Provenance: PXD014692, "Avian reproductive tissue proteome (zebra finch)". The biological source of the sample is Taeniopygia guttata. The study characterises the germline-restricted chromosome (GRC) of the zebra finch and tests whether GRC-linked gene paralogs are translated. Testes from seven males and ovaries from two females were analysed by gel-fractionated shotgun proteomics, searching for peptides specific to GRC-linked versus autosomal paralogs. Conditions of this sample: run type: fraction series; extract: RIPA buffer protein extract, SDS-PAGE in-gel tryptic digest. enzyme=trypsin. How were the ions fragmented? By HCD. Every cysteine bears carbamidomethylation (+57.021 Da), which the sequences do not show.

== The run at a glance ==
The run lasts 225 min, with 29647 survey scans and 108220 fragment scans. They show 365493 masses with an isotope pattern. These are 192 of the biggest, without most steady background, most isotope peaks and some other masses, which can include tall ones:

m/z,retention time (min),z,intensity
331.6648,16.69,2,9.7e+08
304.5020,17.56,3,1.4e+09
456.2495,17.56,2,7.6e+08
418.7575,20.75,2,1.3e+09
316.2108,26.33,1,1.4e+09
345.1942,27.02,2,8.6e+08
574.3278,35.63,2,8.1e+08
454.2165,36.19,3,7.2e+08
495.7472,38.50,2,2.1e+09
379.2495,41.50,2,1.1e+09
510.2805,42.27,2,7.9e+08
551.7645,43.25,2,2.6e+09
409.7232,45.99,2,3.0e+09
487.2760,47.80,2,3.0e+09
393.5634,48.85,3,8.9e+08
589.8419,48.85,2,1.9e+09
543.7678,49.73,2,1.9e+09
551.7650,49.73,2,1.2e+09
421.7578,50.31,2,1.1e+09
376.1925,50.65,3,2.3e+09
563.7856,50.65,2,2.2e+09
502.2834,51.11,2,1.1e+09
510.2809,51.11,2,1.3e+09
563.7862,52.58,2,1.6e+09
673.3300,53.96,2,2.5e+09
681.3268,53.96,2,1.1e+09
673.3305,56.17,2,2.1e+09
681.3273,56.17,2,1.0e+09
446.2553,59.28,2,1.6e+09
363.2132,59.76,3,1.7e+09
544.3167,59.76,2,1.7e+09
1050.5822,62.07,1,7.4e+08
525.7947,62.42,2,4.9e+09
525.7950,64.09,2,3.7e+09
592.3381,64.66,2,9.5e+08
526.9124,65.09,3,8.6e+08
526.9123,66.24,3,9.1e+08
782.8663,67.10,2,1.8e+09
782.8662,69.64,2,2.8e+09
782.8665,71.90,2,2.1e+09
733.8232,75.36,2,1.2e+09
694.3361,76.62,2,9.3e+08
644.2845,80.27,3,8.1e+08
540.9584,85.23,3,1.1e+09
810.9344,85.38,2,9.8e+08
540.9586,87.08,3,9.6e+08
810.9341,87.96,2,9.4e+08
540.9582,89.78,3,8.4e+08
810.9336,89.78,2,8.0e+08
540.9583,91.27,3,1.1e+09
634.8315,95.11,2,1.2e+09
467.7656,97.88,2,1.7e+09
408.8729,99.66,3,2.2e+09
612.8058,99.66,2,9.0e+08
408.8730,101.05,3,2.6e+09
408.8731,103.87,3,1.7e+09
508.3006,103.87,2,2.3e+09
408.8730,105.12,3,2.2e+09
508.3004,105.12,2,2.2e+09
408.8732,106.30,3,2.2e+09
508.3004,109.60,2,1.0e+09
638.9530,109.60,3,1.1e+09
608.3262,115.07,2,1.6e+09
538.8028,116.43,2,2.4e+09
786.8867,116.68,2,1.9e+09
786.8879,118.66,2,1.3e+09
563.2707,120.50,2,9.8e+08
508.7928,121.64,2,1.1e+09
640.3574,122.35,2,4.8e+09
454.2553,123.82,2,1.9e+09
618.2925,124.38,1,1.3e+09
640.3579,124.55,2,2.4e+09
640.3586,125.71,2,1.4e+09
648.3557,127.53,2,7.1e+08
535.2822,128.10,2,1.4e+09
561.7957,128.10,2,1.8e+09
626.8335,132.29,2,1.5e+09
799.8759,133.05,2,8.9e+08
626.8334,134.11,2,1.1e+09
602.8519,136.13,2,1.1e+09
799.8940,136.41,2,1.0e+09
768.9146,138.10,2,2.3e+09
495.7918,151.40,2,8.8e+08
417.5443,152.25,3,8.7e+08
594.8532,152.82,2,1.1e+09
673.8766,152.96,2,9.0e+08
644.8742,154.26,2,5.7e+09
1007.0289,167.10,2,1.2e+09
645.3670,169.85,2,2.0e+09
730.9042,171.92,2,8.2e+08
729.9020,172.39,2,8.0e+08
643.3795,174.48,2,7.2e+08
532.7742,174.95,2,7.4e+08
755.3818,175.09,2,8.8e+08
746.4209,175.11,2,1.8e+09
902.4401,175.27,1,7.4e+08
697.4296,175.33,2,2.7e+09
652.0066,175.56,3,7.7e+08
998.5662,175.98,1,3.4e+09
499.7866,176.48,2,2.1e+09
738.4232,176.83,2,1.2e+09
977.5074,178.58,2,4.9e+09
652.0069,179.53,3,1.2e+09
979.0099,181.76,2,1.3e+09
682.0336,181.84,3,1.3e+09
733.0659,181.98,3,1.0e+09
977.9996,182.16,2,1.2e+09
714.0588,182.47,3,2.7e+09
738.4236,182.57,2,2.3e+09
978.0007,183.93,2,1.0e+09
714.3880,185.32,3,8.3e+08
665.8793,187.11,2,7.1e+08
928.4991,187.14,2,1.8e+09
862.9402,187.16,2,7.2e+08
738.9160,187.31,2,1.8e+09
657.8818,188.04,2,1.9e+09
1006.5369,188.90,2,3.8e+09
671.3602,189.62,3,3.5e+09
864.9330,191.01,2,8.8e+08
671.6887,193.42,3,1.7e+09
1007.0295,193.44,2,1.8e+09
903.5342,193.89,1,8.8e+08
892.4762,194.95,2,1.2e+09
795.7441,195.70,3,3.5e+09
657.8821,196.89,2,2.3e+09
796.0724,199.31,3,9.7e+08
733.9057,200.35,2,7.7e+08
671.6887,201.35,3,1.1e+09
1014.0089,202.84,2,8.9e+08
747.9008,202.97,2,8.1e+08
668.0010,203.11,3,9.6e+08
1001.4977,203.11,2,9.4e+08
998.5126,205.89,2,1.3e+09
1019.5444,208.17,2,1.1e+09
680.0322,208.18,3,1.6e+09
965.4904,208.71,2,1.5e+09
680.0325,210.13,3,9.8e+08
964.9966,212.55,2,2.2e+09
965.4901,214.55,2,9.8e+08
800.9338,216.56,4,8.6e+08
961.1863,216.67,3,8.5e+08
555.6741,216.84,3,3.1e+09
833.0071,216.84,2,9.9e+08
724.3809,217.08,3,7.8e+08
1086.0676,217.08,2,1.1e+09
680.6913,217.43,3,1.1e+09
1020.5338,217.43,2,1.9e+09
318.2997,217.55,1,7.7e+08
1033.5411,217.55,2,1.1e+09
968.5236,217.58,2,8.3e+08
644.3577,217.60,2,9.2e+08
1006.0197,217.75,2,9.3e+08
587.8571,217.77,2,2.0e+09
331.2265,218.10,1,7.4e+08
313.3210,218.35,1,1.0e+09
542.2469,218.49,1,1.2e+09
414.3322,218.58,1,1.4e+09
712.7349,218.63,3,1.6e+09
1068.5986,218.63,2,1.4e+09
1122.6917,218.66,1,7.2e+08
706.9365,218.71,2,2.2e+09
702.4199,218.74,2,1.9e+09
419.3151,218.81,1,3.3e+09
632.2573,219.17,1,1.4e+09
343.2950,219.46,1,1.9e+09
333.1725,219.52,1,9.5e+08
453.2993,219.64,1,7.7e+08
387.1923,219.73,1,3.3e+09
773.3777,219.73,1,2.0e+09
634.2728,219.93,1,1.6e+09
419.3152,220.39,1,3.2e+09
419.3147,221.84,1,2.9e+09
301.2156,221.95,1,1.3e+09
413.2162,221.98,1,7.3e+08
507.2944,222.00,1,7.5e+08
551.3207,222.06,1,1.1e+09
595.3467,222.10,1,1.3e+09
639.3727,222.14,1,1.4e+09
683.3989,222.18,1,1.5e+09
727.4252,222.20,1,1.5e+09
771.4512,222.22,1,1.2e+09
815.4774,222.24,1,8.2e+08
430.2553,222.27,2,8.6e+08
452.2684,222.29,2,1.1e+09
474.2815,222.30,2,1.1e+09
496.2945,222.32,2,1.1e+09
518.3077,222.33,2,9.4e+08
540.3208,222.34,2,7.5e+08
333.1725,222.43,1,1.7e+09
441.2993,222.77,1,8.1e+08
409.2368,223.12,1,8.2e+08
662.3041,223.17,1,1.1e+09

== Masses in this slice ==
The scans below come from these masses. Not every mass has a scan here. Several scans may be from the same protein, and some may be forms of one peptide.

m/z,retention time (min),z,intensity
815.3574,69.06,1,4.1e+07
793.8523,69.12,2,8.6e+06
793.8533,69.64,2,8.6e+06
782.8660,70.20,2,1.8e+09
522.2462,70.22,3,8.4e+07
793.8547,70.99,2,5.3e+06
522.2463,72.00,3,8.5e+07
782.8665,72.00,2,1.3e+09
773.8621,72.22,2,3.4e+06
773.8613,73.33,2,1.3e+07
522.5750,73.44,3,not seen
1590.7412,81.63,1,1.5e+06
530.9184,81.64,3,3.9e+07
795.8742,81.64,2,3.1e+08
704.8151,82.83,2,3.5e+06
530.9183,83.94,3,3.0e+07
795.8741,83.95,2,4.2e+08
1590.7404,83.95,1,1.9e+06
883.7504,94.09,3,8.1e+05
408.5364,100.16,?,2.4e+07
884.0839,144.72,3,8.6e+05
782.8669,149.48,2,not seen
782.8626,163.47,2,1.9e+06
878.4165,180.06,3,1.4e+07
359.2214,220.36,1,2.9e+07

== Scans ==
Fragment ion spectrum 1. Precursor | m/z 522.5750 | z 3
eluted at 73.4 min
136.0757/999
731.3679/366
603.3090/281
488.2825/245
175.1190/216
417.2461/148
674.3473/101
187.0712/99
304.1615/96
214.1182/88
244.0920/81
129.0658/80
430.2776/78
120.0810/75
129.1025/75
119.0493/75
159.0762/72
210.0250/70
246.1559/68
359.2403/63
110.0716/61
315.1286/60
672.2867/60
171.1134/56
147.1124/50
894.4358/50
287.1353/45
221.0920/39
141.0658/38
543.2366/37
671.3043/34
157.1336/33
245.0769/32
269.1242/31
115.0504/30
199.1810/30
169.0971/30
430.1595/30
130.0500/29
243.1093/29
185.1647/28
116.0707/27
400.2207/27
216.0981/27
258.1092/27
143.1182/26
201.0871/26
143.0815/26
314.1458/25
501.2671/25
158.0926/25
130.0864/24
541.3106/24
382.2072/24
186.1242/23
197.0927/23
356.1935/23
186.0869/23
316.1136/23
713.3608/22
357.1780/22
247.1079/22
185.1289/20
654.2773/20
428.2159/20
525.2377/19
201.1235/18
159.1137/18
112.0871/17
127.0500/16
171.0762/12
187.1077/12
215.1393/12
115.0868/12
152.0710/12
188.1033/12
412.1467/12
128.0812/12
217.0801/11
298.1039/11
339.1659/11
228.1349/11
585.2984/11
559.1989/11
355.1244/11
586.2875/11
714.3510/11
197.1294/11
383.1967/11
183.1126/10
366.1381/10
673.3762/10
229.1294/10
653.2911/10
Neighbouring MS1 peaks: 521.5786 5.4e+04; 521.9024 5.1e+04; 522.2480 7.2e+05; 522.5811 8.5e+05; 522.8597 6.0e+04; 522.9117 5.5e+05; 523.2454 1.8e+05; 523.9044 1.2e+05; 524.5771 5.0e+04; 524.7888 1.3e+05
Ion assignments:
* 175.12 = y1 +R
* 304.16 = y2 +E
* 417.25 = y3 +L
* 488.28 = y4 +A
* 603.31 = y5 +D
* 674.35 = y6 +A
* 731.37 = y7 +G
* 894.44 = y8 +Y
* 171.11 = b2 +IG
* 228.13 = b3 +G
* 357.18 = b4 +Q(+0.98)
* 428.22 = b5 +A
* 543.24 = b6 +D
* 672.29 = b7 +E
* 158.09 = y1-NH3
* 287.14 = y2-NH3
* 400.22 = y3-NH3
* 585.30 = y5-H2O
* 586.29 = y5-NH3
* 713.36 = y7-H2O
* 714.35 = y7-NH3
* 339.17 = b4-H2O
* 525.24 = b6-H2O
* 654.28 = b7-H2O
* 143.12 = a2
* 115.05 = int. GG
* 129.07 = int. GA
* 157.13 = int. AL-CO
* 159.08 = int. GQ(+0.98)-CO
* 185.13 = int. AL
* 187.07 = int. GQ(+0.98)
* 201.09 = int. Q(+0.98)A
* 217.08 = int. DE-CO
* 221.09 = int. YG
* 244.09 = int. GGQ(+0.98)
* 245.08 = int. DE
* 258.11 = int. GQ(+0.98)A
* 315.13 = int. GGQ(+0.98)A
* 316.11 = int. Q(+0.98)AD
* 112.09 = imm R-NH3
* 136.08 = imm Y
Interpretation: IGGQ(+0.98)ADEYGADALER
Estimated probability: 0.95
Source protein: Hemoglobin alpha, subunit A (HBAA, B5G3P7) (or a close relative)

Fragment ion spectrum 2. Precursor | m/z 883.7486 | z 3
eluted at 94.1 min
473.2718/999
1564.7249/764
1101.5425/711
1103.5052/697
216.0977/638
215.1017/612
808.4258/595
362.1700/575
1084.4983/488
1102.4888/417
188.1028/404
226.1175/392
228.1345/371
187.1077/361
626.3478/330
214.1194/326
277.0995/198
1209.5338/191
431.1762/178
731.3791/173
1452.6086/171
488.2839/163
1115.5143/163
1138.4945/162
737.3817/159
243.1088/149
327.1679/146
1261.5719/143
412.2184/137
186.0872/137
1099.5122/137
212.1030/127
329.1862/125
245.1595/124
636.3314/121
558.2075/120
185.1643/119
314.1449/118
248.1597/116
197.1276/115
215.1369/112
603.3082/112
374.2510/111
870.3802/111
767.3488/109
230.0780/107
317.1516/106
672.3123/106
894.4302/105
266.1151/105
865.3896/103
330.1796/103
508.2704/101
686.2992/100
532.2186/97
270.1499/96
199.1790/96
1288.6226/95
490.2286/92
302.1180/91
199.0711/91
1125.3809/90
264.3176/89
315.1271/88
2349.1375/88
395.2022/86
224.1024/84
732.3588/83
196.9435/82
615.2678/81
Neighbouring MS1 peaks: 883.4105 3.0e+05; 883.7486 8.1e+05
Ion assignments:
* 248.16 = y2 +TK
* 473.27 = y4 +PQ
* 636.33 = y5 +Y
* 737.38 = y6 +T
* 808.43 = y7 +A
* 228.13 = b3 +IGG
* 1261.57 = b13
* 1102.49 = y19-H2O²⁺
* 243.11 = int. GGQ
* 314.14 = int. GGQA
* 315.13 = int. QAD
* 327.17 = int. PQT
* 362.17 = int. TYP
* 490.23 = int. TYPQ
Interpretation: IGGQADEYGADALERM(+15.99)FATYPQTK isolated at M+1
Estimated probability: 0.90
Source protein: Hemoglobin alpha, subunit A (HBAA, B5G3P7) (or a close relative)

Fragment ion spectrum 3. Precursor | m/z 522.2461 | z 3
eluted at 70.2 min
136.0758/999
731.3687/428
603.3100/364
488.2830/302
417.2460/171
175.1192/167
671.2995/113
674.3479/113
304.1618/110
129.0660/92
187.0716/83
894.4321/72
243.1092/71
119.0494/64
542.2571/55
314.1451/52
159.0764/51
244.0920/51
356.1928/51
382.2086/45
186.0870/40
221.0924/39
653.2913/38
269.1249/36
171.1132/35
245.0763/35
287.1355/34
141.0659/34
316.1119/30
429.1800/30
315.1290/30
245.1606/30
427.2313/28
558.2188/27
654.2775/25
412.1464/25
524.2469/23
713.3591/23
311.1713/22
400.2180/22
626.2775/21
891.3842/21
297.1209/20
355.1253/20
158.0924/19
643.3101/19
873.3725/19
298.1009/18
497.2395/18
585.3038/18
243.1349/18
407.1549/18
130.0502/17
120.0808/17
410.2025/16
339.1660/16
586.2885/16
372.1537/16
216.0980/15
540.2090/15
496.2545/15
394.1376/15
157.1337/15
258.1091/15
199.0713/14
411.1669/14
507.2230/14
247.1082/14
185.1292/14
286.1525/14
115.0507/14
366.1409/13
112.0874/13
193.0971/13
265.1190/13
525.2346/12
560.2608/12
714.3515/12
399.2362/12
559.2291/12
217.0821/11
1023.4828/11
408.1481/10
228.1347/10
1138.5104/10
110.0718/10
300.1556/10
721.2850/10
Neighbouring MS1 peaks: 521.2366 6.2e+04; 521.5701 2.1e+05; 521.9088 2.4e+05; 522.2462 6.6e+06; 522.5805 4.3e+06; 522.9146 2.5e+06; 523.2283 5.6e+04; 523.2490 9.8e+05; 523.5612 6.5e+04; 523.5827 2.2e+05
Against scan 1, this peptide measures about 0.99 Da lighter. Shared peaks include that scan's y1, y2, y3, y4, y5, y6, y7 and y8. Shifted by that mass: scan 1's b4 to 356.19, b5 to 427.23, b6 to 542.26, b7 to 671.30.
Ion assignments:
* 175.12 = y1 +R
* 304.16 = y2 +E
* 417.25 = y3 +L
* 488.28 = y4 +A
* 603.31 = y5 +D
* 674.35 = y6 +A
* 731.37 = y7 +G
* 894.43 = y8 +Y
* 1023.48 = y9 +E
* 1138.51 = y10 +D
* 171.11 = b2 +IG
* 228.13 = b3 +G
* 356.19 = b4 +Q
* 427.23 = b5 +A
* 542.26 = b6 +D
* 671.30 = b7 +E
* 891.38 = b9 +YG
* 158.09 = y1-NH3
* 286.15 = y2-H2O
* 287.14 = y2-NH3
* 399.24 = y3-H2O
* 400.22 = y3-NH3
* 585.30 = y5-H2O
* 586.29 = y5-NH3
* 713.36 = y7-H2O
* 339.17 = b4-NH3
* 410.20 = b5-NH3
* 524.25 = b6-H2O
* 525.23 = b6-NH3
* 653.29 = b7-H2O
* 654.28 = b7-NH3
* 873.37 = b9-H2O
* 115.05 = int. GG
* 129.07 = int. GA
* 157.13 = int. AL-CO
* 159.08 = int. AD-CO
* 185.13 = int. AL
* 186.09 = int. GQ
* 187.07 = int. AD
* 193.10 = int. YG-CO
* 217.08 = int. DE-CO
* 221.09 = int. YG
* 243.11 = int. GGQ
* 243.13 = int. LE
* 244.09 = int. GAD
* 245.08 = int. DE
* 258.11 = int. ADA
* 298.10 = int. ADE-H2O
* 300.16 = int. DAL
* 314.15 = int. GGQA
* 315.13 = int. QAD
* 316.11 = int. ADE
* 372.15 = int. GQAD
* 407.15 = int. YGAD
* 112.09 = imm R-NH3
* 136.08 = imm Y
Interpretation: IGGQADEYGADALER
Estimated probability: 0.99
Source protein: Hemoglobin alpha, subunit A (HBAA, B5G3P7) (or a close relative)

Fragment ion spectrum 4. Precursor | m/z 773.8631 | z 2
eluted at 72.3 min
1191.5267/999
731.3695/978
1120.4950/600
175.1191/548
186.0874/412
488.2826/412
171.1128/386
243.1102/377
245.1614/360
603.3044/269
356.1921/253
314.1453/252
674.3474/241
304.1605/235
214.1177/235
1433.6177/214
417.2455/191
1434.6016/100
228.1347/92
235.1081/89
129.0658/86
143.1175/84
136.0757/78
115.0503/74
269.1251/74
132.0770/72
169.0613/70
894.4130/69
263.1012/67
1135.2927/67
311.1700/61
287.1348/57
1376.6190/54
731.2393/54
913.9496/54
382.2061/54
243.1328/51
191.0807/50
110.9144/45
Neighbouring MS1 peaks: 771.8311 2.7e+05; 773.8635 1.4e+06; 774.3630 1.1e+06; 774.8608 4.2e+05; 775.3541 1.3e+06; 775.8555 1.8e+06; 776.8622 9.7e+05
Against scan 3, this peptide measures about 18.00 Da lighter. Shared peaks include that scan's b4, y1, y2, y3, y4, y5, y6 and y7. Moved by the same mass: scan 3's y10 to 1120.50.
Ion assignments:
* 175.12 = y1 +R
* 304.16 = y2 +E
* 417.25 = y3 +L
* 488.28 = y4 +A
* 603.30 = y5 +D
* 674.35 = y6 +A
* 731.37 = y7 +G
* 1120.50 = y10 +D(-18.01)EY
* 1191.53 = y11 +A
* 1376.62 = y13 +GQ
* 1433.62 = y14 +G
* 171.11 = b2 +IG
* 228.13 = b3 +G
* 356.19 = b4 +Q
* 287.13 = y2-NH3
* 143.12 = a2
* 115.05 = int. GG
* 129.07 = int. GA
* 169.06 = int. AD(-18.01)
* 186.09 = int. GQ
* 243.11 = int. GGQ
* 243.13 = int. LE
* 314.15 = int. GGQA
* 136.08 = imm Y
Interpretation: IGGQAD(-18.01)EYGADALER
Estimated probability: 0.75
Could also be: IGGQADE(-18.01)YGADALER - 0.10
The doubt is over which residue is modified.
Source protein: Hemoglobin alpha, subunit A (HBAA, B5G3P7) (or a close relative)

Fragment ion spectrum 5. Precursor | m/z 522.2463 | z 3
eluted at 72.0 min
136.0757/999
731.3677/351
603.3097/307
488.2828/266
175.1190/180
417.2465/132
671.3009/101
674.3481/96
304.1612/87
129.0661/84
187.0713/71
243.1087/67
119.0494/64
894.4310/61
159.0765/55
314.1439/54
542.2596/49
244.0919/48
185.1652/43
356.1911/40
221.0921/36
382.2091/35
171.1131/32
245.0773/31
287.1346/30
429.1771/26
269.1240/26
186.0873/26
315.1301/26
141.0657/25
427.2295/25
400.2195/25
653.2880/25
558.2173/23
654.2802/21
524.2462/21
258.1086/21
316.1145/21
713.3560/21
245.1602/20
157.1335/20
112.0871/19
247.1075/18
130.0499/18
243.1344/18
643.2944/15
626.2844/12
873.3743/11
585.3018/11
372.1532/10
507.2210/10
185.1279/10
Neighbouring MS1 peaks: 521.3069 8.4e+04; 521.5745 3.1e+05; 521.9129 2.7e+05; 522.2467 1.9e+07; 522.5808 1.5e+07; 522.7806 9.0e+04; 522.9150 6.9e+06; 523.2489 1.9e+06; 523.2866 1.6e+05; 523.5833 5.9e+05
Same precursor as scan 3, but 2 min later. The peaks in common include scan 3's y1, y2, y3, y4, y5, y6, y7 and y8.
Ion assignments:
* 175.12 = y1 +R
* 304.16 = y2 +E
* 417.25 = y3 +L
* 488.28 = y4 +A
* 603.31 = y5 +D
* 674.35 = y6 +A
* 731.37 = y7 +G
* 894.43 = y8 +Y
* 171.11 = b2 +IG
* 356.19 = b4 +GQ
* 427.23 = b5 +A
* 542.26 = b6 +D
* 671.30 = b7 +E
* 287.13 = y2-NH3
* 400.22 = y3-NH3
* 585.30 = y5-H2O
* 713.36 = y7-H2O
* 524.25 = b6-H2O
* 653.29 = b7-H2O
* 873.37 = b9-H2O
* 129.07 = int. GA
* 157.13 = int. AL-CO
* 159.08 = int. AD-CO
* 185.13 = int. AL
* 186.09 = int. GQ
* 187.07 = int. AD
* 221.09 = int. YG
* 243.11 = int. GGQ
* 243.13 = int. LE
* 244.09 = int. GAD
* 245.08 = int. DE
* 258.11 = int. ADA
* 314.14 = int. GGQA
* 315.13 = int. QAD
* 316.11 = int. ADE
* 372.15 = int. GQAD
* 112.09 = imm R-NH3
* 136.08 = imm Y
Interpretation: IGGQADEYGADALER
Estimated probability: 0.99
Source protein: Hemoglobin alpha, subunit A (HBAA, B5G3P7) (or a close relative)

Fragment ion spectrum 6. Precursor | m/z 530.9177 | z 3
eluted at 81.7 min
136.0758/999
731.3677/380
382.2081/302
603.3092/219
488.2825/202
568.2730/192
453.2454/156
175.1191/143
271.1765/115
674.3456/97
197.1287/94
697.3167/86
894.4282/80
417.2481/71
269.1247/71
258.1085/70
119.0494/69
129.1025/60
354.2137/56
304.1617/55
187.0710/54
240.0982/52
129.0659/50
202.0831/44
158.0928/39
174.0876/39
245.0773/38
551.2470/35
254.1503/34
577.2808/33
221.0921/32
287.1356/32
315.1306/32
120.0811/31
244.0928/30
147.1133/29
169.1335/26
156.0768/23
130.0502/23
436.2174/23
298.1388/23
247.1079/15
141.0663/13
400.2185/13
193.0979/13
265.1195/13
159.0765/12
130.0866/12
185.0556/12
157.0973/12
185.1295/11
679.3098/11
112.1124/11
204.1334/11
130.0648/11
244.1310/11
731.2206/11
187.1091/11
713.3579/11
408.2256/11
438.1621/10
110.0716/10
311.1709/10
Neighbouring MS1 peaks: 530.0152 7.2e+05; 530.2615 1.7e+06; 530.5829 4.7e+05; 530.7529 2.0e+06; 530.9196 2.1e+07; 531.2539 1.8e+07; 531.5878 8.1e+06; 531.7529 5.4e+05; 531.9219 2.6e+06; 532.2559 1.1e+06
Against scan 5, this peptide measures about 26.01 Da heavier. The peaks in common include that scan's y1, y2, y3, y4, y5, y6, y7 and y8. Shifted by that mass: that scan's b2 to 197.13, b4 to 382.21, b5 to 453.25, b6 to 568.27, b7 to 697.32.
Ion assignments:
* 175.12 = y1 +R
* 304.16 = y2 +E
* 417.25 = y3 +L
* 488.28 = y4 +A
* 603.31 = y5 +D
* 674.35 = y6 +A
* 731.37 = y7 +G
* 894.43 = y8 +Y
* 197.13 = b2 +(+26.02)-IG
* 254.15 = b3 +G
* 382.21 = b4 +Q
* 453.25 = b5 +A
* 568.27 = b6 +D
* 697.32 = b7 +E
* 158.09 = y1-NH3
* 287.14 = y2-NH3
* 400.22 = y3-NH3
* 713.36 = y7-H2O
* 436.22 = b5-NH3
* 551.25 = b6-NH3
* 679.31 = b7-H2O
* 112.11 = a1
* 169.13 = a2
* 354.21 = a4
* 129.07 = int. GA
* 159.08 = int. AD-CO
* 185.13 = int. AL
* 187.07 = int. AD
* 193.10 = int. YG-CO
* 221.09 = int. YG
* 244.09 = int. GAD
* 245.08 = int. DE
* 258.11 = int. ADA
* 315.13 = int. QAD
* 136.08 = imm Y
Interpretation: (+26.02)-IGGQADEYGADALER
Estimated probability: 0.90
Source protein: Hemoglobin alpha, subunit A (HBAA, B5G3P7) (or a close relative)

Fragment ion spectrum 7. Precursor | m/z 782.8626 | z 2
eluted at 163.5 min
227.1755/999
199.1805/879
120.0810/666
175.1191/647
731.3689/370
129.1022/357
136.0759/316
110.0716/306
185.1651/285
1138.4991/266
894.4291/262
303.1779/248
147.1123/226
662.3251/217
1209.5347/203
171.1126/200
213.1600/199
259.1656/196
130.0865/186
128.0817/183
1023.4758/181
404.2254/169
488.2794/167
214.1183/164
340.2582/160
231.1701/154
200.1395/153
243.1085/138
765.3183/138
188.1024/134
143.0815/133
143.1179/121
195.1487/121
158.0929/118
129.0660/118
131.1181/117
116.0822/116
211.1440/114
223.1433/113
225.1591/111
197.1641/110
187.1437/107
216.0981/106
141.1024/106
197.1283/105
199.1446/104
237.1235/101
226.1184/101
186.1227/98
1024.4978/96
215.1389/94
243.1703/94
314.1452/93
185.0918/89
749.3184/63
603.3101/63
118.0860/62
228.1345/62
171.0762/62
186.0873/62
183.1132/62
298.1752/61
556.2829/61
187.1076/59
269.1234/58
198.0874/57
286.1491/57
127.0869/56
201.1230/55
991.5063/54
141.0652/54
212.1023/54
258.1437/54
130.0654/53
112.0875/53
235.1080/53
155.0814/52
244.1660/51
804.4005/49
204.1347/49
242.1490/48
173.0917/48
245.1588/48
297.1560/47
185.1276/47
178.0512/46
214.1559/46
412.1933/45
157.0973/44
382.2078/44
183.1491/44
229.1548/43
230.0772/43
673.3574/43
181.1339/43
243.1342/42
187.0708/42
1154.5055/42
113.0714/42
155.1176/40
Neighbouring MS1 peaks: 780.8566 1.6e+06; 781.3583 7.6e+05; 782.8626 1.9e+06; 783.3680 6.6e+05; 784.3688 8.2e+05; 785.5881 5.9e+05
The same neutral mass as scan 3, at another charge, but 93 min later. The peaks in common include scan 3's b3, y1, y4, y5, y7, y8, y9 and y10.
Ion assignments:
* 175.12 = y1 +R
* 488.28 = y4 +ALE
* 603.31 = y5 +D
* 731.37 = y7 +GA
* 894.43 = y8 +Y
* 1023.48 = y9 +E
* 1138.50 = y10 +D
* 1209.53 = y11 +A
* 171.11 = b2 +IG
* 228.13 = b3 +G
* 158.09 = y1-NH3
* 286.15 = y2-H2O
* 143.12 = a2
* 200.14 = a3
* 243.11 = int. GGQ
* 314.15 = int. GGQA
* 112.09 = imm R-NH3
* 136.08 = imm Y
Interpretation: IGGQADEYGADALER
Estimated probability: 0.99
Source protein: Hemoglobin alpha, subunit A (HBAA, B5G3P7) (or a close relative)

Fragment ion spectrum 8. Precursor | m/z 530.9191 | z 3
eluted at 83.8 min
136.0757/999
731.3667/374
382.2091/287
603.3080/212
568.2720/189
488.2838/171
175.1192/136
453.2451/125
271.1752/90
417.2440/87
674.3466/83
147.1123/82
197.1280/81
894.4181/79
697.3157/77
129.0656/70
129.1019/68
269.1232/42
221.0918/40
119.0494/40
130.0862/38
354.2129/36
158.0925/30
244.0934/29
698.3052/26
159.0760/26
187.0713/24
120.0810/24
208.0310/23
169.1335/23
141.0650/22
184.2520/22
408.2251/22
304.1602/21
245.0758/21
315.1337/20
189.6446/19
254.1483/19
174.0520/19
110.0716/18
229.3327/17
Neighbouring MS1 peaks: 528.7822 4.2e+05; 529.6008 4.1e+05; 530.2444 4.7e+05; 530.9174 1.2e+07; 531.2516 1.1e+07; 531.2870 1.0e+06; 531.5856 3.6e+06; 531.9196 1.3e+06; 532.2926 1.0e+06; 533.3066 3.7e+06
The same precursor as scan 6, but 2 min later. The peaks in common include scan 6's y1, y2, y3, y4, y5, y6, y7 and y8.
Ion assignments:
* 175.12 = y1 +R
* 304.16 = y2 +E
* 417.24 = y3 +L
* 488.28 = y4 +A
* 603.31 = y5 +D
* 674.35 = y6 +A
* 731.37 = y7 +G
* 894.42 = y8 +Y
* 197.13 = b2 +(+26.02)-IG
* 254.15 = b3 +G
* 382.21 = b4 +Q
* 453.25 = b5 +A
* 568.27 = b6 +D
* 697.32 = b7 +E
* 158.09 = y1-NH3
* 169.13 = a2
* 354.21 = a4
* 129.07 = int. GA
* 159.08 = int. AD-CO
* 187.07 = int. AD
* 221.09 = int. YG
* 244.09 = int. GAD
* 245.08 = int. DE
* 136.08 = imm Y
Interpretation: (+26.02)-IGGQADEYGADALER
Estimated probability: 0.90
Source protein: Hemoglobin alpha, subunit A (HBAA, B5G3P7) (or a close relative)

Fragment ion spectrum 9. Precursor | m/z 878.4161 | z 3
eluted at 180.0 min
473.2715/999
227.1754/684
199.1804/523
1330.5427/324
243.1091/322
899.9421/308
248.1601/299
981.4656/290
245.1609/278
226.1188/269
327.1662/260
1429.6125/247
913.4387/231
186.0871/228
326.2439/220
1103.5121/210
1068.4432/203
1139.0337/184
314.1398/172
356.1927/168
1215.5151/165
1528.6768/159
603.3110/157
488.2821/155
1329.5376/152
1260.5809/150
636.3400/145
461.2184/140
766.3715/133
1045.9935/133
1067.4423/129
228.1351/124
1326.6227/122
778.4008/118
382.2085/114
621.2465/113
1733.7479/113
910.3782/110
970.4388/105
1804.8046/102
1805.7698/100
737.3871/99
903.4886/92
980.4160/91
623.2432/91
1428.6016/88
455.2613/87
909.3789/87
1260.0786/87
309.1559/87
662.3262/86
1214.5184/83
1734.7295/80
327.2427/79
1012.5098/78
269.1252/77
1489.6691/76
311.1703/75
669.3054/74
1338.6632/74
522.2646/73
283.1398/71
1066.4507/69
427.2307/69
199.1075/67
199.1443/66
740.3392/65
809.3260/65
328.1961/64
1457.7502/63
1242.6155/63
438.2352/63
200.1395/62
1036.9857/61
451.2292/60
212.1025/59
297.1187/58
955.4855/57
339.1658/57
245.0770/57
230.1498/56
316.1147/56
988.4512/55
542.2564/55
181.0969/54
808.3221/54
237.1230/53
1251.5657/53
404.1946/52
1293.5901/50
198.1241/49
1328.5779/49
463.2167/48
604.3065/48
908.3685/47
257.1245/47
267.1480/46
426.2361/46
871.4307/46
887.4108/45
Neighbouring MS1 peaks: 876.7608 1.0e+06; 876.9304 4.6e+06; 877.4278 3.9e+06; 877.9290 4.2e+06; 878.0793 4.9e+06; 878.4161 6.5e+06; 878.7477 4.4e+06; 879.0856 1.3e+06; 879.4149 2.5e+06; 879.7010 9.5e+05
Ion assignments:
* 248.16 = y2 +TK
* 473.27 = y4 +PQ
* 636.34 = y5 +Y
* 737.39 = y6 +T
* 955.49 = y8 +FA
* 1242.62 = y10 +RM
* 778.40 = y13²⁺ +ALE
* 871.43 = y15²⁺ +AD
* 899.94 = y16²⁺ +G
* 981.47 = y17²⁺ +Y
* 1045.99 = y18²⁺ +E
* 1103.51 = y19²⁺ +D
* 1139.03 = y20²⁺ +A
* 1260.08 = y23²⁺ +GGQ
* 228.14 = b3 +IGG
* 356.19 = b4 +Q
* 427.23 = b5 +A
* 542.26 = b6 +D
* 230.15 = y2-H2O
* 455.26 = y4-H2O
* 1036.99 = y18-H2O²⁺
* 1251.57 = y23-NH3²⁺
* 339.17 = b4-NH3
* 200.14 = a3
* 328.20 = a4
* 243.11 = int. GGQ
* 257.12 = int. GQA
* 309.16 = int. PQT-H2O
* 316.11 = int. ADE
* 327.17 = int. PQT
* 1260.58 = y23²⁺+i
Interpretation: IGGQADEYGADALERMFATYPQTK isolated at M+1
Estimated probability: 0.99
Source protein: Hemoglobin alpha, subunit A (HBAA, B5G3P7) (or a close relative)

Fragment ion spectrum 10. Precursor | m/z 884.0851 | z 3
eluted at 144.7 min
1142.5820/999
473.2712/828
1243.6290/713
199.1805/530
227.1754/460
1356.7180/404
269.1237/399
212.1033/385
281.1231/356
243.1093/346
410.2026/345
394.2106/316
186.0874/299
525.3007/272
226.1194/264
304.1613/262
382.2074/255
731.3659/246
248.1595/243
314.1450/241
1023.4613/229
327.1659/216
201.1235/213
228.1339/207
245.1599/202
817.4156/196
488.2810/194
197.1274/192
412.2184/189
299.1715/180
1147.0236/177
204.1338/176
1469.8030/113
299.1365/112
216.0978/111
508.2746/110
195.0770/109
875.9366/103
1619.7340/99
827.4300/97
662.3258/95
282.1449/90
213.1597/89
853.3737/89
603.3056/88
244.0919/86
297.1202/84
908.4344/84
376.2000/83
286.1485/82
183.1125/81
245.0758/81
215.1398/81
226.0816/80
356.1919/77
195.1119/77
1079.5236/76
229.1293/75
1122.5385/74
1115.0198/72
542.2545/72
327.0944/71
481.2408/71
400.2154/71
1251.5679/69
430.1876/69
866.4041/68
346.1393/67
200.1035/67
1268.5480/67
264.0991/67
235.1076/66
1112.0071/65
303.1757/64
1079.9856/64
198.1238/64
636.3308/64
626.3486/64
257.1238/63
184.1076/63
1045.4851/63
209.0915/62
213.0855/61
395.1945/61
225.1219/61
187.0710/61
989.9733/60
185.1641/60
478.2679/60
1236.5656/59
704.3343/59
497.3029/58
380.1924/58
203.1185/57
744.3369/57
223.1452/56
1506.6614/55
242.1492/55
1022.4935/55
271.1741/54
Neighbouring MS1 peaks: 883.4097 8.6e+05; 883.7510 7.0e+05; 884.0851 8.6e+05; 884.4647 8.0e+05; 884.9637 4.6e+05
Ion assignments:
* 248.16 = y2 +TK
* 473.27 = y4 +PQ
* 636.33 = y5 +Y
* 1147.02 = y20²⁺
* 228.13 = b3 +IGG
* 356.19 = b4 +Q
* 542.25 = b6 +AD
* 1251.57 = b23²⁺
* 1045.49 = y18-NH3²⁺
* 1115.02 = y20-CH4SO²⁺
* 410.20 = b5-NH3
Interpretation: IGGQADEYGADALERM(+15.99)FATYPQTK isolated at M+2
Estimated probability: 0.85
Could also be: other - 0.15
Source protein: Hemoglobin alpha, subunit A (HBAA, B5G3P7) (or a close relative)

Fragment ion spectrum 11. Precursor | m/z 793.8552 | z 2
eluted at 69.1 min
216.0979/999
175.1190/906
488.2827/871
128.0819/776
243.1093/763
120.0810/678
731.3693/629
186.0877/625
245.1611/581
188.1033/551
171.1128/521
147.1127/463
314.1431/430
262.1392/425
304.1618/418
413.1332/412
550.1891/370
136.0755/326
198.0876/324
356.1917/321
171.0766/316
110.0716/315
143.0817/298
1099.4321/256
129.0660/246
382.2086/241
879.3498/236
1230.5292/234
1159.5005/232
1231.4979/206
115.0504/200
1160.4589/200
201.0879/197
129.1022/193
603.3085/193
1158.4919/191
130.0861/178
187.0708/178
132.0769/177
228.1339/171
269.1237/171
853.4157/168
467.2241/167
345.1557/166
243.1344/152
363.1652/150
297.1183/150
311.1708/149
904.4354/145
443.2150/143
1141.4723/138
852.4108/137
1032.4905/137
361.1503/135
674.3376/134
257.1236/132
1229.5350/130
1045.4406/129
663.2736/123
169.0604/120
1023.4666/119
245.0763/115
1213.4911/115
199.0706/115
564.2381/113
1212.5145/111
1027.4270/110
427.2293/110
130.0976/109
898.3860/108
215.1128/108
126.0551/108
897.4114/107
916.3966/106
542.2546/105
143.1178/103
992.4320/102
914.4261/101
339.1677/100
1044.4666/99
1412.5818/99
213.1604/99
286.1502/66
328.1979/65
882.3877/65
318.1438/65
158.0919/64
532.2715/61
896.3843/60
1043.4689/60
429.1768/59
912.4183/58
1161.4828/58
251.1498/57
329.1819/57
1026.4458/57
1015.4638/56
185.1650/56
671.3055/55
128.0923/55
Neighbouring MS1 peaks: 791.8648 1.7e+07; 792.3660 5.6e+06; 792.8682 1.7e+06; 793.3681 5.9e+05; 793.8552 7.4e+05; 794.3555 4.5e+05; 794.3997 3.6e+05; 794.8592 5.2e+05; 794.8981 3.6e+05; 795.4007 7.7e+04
Ion assignments: none
Interpretation: not identified

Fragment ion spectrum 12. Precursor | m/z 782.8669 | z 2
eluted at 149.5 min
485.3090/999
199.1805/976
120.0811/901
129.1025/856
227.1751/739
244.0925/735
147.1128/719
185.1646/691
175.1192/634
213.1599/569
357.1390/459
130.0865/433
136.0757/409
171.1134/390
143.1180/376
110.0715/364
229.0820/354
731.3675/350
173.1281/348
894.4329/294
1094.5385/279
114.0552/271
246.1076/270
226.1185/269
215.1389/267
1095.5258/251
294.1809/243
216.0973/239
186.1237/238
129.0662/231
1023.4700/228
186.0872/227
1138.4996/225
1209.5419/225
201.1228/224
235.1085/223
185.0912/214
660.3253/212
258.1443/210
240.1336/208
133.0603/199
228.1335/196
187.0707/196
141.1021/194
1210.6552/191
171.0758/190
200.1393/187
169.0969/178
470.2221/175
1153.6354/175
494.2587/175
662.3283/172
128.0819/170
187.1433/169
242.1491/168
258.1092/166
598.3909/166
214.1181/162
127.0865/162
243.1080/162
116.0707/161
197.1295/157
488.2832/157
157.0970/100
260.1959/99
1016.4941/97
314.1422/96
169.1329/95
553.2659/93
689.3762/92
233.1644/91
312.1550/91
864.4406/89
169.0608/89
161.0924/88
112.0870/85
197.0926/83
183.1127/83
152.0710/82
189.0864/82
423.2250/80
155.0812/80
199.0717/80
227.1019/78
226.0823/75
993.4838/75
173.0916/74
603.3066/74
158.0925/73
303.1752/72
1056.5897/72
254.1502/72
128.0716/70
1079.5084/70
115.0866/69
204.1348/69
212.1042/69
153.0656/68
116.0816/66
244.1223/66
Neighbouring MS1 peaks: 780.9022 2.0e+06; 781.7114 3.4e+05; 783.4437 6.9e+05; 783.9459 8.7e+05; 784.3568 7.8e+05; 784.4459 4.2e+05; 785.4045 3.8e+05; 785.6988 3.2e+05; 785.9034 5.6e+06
Same neutral mass as scan 5, in a different charge state, but 77 min later. Recurring here: scan 5's b2, y1, y4, y5, y7 and y8.
Ion assignments:
* 175.12 = y1 +R
* 488.28 = y4 +ALE
* 603.31 = y5 +D
* 731.37 = y7 +GA
* 894.43 = y8 +Y
* 1023.47 = y9 +E
* 1138.50 = y10 +D
* 1209.54 = y11 +A
* 171.11 = b2 +IG
* 228.13 = b3 +G
* 158.09 = y1-NH3
* 143.12 = a2
* 200.14 = a3
* 112.09 = imm R-NH3
* 136.08 = imm Y
Interpretation: IGGQADEYGADALER
Estimated probability: 0.99
Source protein: Hemoglobin alpha, subunit A (HBAA, B5G3P7) (or a close relative)

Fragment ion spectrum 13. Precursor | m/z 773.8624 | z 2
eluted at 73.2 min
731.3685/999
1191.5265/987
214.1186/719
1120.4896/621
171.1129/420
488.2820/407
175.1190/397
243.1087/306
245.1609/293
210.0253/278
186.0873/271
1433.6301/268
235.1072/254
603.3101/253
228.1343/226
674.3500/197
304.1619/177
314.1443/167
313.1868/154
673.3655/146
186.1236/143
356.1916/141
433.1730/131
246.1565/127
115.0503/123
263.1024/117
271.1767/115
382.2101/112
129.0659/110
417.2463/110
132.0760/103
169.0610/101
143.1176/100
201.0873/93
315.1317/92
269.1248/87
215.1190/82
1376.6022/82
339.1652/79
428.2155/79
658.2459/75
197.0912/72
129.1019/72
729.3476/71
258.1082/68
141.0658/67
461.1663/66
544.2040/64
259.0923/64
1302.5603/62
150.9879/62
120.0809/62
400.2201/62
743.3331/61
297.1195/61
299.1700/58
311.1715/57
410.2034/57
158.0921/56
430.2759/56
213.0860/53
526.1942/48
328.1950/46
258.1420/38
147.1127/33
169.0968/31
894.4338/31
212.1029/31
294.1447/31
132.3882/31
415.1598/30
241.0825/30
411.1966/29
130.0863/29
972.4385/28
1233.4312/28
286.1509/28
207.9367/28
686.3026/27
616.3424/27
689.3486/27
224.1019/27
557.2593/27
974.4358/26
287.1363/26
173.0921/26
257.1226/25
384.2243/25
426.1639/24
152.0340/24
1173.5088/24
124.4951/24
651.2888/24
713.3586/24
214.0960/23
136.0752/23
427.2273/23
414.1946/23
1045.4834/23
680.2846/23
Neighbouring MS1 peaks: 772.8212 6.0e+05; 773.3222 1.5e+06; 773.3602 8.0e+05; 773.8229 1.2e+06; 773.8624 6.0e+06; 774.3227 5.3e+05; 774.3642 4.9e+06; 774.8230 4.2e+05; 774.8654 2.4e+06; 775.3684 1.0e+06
Against scan 7, the neutral mass is about 18.00 Da lighter. Shared peaks include that scan's b2, b3, y1, y4, y5, y7 and y8. Shifted by that mass: scan 7's y10 to 1120.49, y11 to 1191.53.
Ion assignments:
* 175.12 = y1 +R
* 304.16 = y2 +E
* 417.25 = y3 +L
* 488.28 = y4 +A
* 603.31 = y5 +D
* 674.35 = y6 +A
* 731.37 = y7 +G
* 894.43 = y8 +Y
* 1120.49 = y10 +D(-18.01)E
* 1191.53 = y11 +A
* 1376.60 = y13 +GQ
* 1433.63 = y14 +G
* 171.11 = b2 +IG
* 228.13 = b3 +G
* 356.19 = b4 +Q
* 427.23 = b5 +A
* 158.09 = y1-NH3
* 286.15 = y2-H2O
* 287.14 = y2-NH3
* 400.22 = y3-NH3
* 713.36 = y7-H2O
* 1173.51 = y11-H2O
* 1302.56 = y12-NH3
* 651.29 = y12-H2O²⁺
* 339.17 = b4-NH3
* 410.20 = b5-NH3
* 143.12 = a2
* 115.05 = int. GG
* 129.07 = int. GA
* 141.07 = int. AD(-18.01)-CO
* 169.06 = int. AD(-18.01)
* 186.09 = int. GQ
* 243.11 = int. GGQ
* 257.12 = int. GQA
* 258.11 = int. ADA
* 297.12 = int. QAD(-18.01)
* 314.14 = int. GGQA
* 315.13 = int. GADA
* 426.16 = int. QAD(-18.01)E
* 461.17 = int. AD(-18.01)EY
* 136.08 = imm Y
Interpretation: IGGQAD(-18.01)EYGADALER
Estimated probability: 0.75
Could also be: IGGQADE(-18.01)YGADALER - 0.10
The doubt is over which residue is modified.
Source protein: Hemoglobin alpha, subunit A (HBAA, B5G3P7) (or a close relative)

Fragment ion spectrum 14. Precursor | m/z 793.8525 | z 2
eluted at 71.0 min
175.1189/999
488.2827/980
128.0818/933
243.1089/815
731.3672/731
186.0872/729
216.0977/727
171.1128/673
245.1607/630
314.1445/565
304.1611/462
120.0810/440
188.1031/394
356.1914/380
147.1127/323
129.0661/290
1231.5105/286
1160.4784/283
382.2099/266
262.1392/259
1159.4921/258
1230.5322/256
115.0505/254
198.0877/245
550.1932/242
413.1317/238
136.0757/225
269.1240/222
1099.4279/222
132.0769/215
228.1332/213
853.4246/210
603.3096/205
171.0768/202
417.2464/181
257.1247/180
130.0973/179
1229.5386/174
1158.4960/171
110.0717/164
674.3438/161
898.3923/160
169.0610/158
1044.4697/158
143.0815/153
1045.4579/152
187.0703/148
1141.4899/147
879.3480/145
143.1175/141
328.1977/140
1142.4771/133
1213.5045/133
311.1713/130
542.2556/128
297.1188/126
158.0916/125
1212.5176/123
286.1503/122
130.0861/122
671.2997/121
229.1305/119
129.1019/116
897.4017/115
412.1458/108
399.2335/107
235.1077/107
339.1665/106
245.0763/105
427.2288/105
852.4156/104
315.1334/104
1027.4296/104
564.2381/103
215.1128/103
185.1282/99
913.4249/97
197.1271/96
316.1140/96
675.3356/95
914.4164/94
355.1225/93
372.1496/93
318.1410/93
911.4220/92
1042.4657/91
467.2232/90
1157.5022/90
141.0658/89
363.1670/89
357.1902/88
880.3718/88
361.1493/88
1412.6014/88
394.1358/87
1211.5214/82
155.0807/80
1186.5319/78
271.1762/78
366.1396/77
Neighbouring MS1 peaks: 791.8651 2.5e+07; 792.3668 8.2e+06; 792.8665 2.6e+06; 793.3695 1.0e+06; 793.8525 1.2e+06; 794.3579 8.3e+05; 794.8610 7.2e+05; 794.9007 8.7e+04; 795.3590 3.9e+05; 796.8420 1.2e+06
Relative to scan 12, the neutral mass is about 21.97 Da heavier. The peaks in common include scan 12's b2, b3, y1, y4, y5 and y7. Shifted by that mass: that scan's y9 to 1045.46, y10 to 1160.48, y11 to 1231.51.
Ion assignments:
* 175.12 = y1 +R
* 304.16 = y2 +E
* 417.25 = y3 +L
* 488.28 = y4 +A
* 603.31 = y5 +D
* 674.34 = y6 +A
* 731.37 = y7 +G
* 1045.46 = y9 +E(+21.98)Y
* 1160.48 = y10 +D
* 1231.51 = y11 +A
* 171.11 = b2 +IG
* 228.13 = b3 +G
* 356.19 = b4 +Q
* 427.23 = b5 +A
* 542.26 = b6 +D
* 1099.43 = b11
* 1412.60 = b14 +ALE
* 158.09 = y1-NH3
* 286.15 = y2-H2O
* 399.23 = y3-H2O
* 1142.48 = y10-H2O
* 1213.50 = y11-H2O
* 339.17 = b4-NH3
* 143.12 = a2
* 328.20 = a4
* 243.11 = int. GGQ
* 257.12 = int. GQA
* 314.14 = int. GGQA
* 372.15 = int. GQAD
* 136.08 = imm Y
Interpretation: IGGQADEYGADALER plus a sodium ion in place of a proton (+21.982 Da), site not determined
Estimated probability: 0.90
Source protein: Hemoglobin alpha, subunit A (HBAA, B5G3P7) (or a close relative)

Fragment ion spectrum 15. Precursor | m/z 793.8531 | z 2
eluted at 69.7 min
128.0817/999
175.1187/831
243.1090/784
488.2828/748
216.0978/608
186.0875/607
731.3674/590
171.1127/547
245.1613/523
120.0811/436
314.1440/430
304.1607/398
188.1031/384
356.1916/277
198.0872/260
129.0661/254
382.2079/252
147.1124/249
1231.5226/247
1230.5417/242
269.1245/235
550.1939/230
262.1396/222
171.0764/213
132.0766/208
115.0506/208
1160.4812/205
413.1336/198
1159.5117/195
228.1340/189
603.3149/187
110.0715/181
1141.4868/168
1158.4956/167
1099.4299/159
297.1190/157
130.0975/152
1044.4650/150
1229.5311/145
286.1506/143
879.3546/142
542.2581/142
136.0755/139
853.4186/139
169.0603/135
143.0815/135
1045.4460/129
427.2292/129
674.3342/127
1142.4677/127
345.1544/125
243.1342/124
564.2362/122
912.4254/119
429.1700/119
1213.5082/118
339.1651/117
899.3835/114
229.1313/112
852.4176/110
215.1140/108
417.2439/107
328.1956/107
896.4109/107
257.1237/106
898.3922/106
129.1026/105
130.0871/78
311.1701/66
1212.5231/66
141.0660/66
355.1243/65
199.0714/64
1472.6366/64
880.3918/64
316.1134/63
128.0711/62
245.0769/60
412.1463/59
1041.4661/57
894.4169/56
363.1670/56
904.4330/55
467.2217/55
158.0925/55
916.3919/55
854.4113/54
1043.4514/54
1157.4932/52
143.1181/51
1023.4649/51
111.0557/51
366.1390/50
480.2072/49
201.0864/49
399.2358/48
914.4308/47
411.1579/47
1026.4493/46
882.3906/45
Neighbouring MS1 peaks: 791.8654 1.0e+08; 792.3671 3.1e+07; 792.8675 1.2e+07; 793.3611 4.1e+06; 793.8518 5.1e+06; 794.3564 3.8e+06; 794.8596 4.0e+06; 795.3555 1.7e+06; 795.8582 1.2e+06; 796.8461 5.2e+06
The same precursor as scan 14. The peaks in common include scan 14's y2, y3, y4, y5, y7, y9, y10 and y11.
Ion assignments:
* 175.12 = y1 +R
* 304.16 = y2 +E
* 417.24 = y3 +L
* 488.28 = y4 +A
* 603.31 = y5 +D
* 731.37 = y7 +GA
* 1045.45 = y9 +E(+21.98)Y
* 1160.48 = y10 +D
* 1231.52 = y11 +A
* 171.11 = b2 +IG
* 228.13 = b3 +G
* 356.19 = b4 +Q
* 427.23 = b5 +A
* 542.26 = b6 +D
* 1099.43 = b11
* 158.09 = y1-NH3
* 286.15 = y2-H2O
* 399.24 = y3-H2O
* 1142.47 = y10-H2O
* 1213.51 = y11-H2O
* 339.17 = b4-NH3
* 143.12 = a2
* 328.20 = a4
* 243.11 = int. GGQ
* 257.12 = int. GQA
* 314.14 = int. GGQA
* 136.08 = imm Y
Interpretation: IGGQADEYGADALER with a sodium ion in place of a proton (+21.982 Da) (unlocalised)
Estimated probability: 0.90
Source protein: Hemoglobin alpha, subunit A (HBAA, B5G3P7) (or a close relative)

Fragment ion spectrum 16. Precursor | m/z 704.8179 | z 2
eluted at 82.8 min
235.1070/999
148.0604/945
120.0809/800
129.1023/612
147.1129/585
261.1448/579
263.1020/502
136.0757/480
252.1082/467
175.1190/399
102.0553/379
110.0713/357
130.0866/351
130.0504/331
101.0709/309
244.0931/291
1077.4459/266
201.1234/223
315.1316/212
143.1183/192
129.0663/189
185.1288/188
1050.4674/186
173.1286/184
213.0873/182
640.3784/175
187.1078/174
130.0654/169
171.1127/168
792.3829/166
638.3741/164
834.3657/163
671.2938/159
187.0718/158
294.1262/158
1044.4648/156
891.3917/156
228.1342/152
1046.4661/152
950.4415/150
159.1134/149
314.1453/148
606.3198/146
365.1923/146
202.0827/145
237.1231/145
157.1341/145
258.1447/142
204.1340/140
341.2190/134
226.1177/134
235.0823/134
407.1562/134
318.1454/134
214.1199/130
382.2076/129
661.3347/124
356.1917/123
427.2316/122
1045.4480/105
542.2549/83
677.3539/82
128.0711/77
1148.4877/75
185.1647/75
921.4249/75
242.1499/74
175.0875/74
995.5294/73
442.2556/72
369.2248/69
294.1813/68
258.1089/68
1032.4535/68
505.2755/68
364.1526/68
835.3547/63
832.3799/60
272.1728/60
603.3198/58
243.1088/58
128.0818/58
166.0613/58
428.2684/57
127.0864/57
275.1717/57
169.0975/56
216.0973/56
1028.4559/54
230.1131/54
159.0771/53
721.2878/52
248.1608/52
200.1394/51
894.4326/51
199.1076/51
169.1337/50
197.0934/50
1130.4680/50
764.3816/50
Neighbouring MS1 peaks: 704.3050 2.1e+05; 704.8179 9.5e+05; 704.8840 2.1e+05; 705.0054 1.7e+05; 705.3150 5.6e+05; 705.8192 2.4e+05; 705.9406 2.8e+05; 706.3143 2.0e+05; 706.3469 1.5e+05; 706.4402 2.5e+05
Against scan 3, the neutral mass is about 156.10 Da lighter. Recurring here: that scan's b2, b3, b4, b5, b6, b7 and b9. Shifted by that mass: that scan's y3 to 261.14 (y2 here).
Ion assignments:
* 148.06 = y1 +E
* 261.14 = y2 +L
* 171.11 = b2 +IG
* 228.13 = b3 +G
* 356.19 = b4 +Q
* 427.23 = b5 +A
* 542.25 = b6 +D
* 671.29 = b7 +E
* 834.37 = b8 +Y
* 891.39 = b9 +G
* 1077.45 = b11 +AD
* 1148.49 = b12 +A
* 130.05 = y1-H2O
* 1130.47 = b12-H2O
* 143.12 = a2
* 200.14 = a3
* 243.11 = int. GGQ
* 244.09 = int. GAD
* 258.11 = int. ADA
* 314.15 = int. GGQA
* 315.13 = int. QAD
* 407.16 = int. YGAD
* 101.07 = imm Q
* 102.06 = imm E
* 136.08 = imm Y
Interpretation: IGGQADEYGADALE
Estimated probability: 0.99
Source protein: Hemoglobin alpha, subunit A (HBAA, B5G3P7) (or a close relative)

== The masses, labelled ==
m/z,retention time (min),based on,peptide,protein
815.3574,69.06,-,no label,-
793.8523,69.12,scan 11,no label,-
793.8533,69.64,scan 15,IGGQADEYGADALER with a sodium ion in place of a proton (+21.982 Da) (unlocalised),HBAA (or a close relative)
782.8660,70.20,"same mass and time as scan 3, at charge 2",IGGQADEYGADALER,HBAA (or a close relative)
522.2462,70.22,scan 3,IGGQADEYGADALER,HBAA (or a close relative)
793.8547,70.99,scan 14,IGGQADEYGADALER with a sodium ion in place of a proton (+21.982 Da); the site is not settled,HBAA (or a close relative)
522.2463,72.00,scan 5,IGGQADEYGADALER,HBAA (or a close relative)
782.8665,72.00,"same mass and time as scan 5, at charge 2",IGGQADEYGADALER,HBAA (or a close relative)
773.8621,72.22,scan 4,IGGQAD(-18.01)EYGADALER (site uncertain),HBAA (or a close relative)
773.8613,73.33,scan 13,IGGQAD(-18.01)EYGADALER (site uncertain),HBAA (or a close relative)
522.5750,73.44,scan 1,IGGQ(+0.98)ADEYGADALER,HBAA (or a close relative)
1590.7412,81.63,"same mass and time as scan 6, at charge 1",(+26.02)-IGGQADEYGADALER,HBAA (or a close relative)
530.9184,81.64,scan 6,(+26.02)-IGGQADEYGADALER,HBAA (or a close relative)
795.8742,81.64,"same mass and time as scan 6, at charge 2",(+26.02)-IGGQADEYGADALER,HBAA (or a close relative)
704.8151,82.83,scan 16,IGGQADEYGADALE,HBAA (or a close relative)
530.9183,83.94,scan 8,(+26.02)-IGGQADEYGADALER,HBAA (or a close relative)
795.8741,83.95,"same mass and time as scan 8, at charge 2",(+26.02)-IGGQADEYGADALER,HBAA (or a close relative)
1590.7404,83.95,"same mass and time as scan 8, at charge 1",(+26.02)-IGGQADEYGADALER,HBAA (or a close relative)
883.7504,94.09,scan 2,IGGQADEYGADALERM(+15.99)FATYPQTK isolated at M+1,HBAA (or a close relative)
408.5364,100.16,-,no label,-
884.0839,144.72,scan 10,IGGQADEYGADALERM(+15.99)FATYPQTK isolated at M+2,HBAA (or a close relative)
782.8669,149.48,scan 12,IGGQADEYGADALER,HBAA (or a close relative)
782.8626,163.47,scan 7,IGGQADEYGADALER,HBAA (or a close relative)
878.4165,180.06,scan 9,IGGQADEYGADALERMFATYPQTK isolated at M+1,HBAA (or a close relative)
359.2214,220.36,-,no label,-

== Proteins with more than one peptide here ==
- Scans 1, 2, 3, 4, 5, 6, 7, 8, 9, 10, 12, 13, 14, 15 and 16: 3 peptides of Hemoglobin alpha, subunit A (HBAA, B5G3P7). These scans cover residues 18-41 of its 142 residues.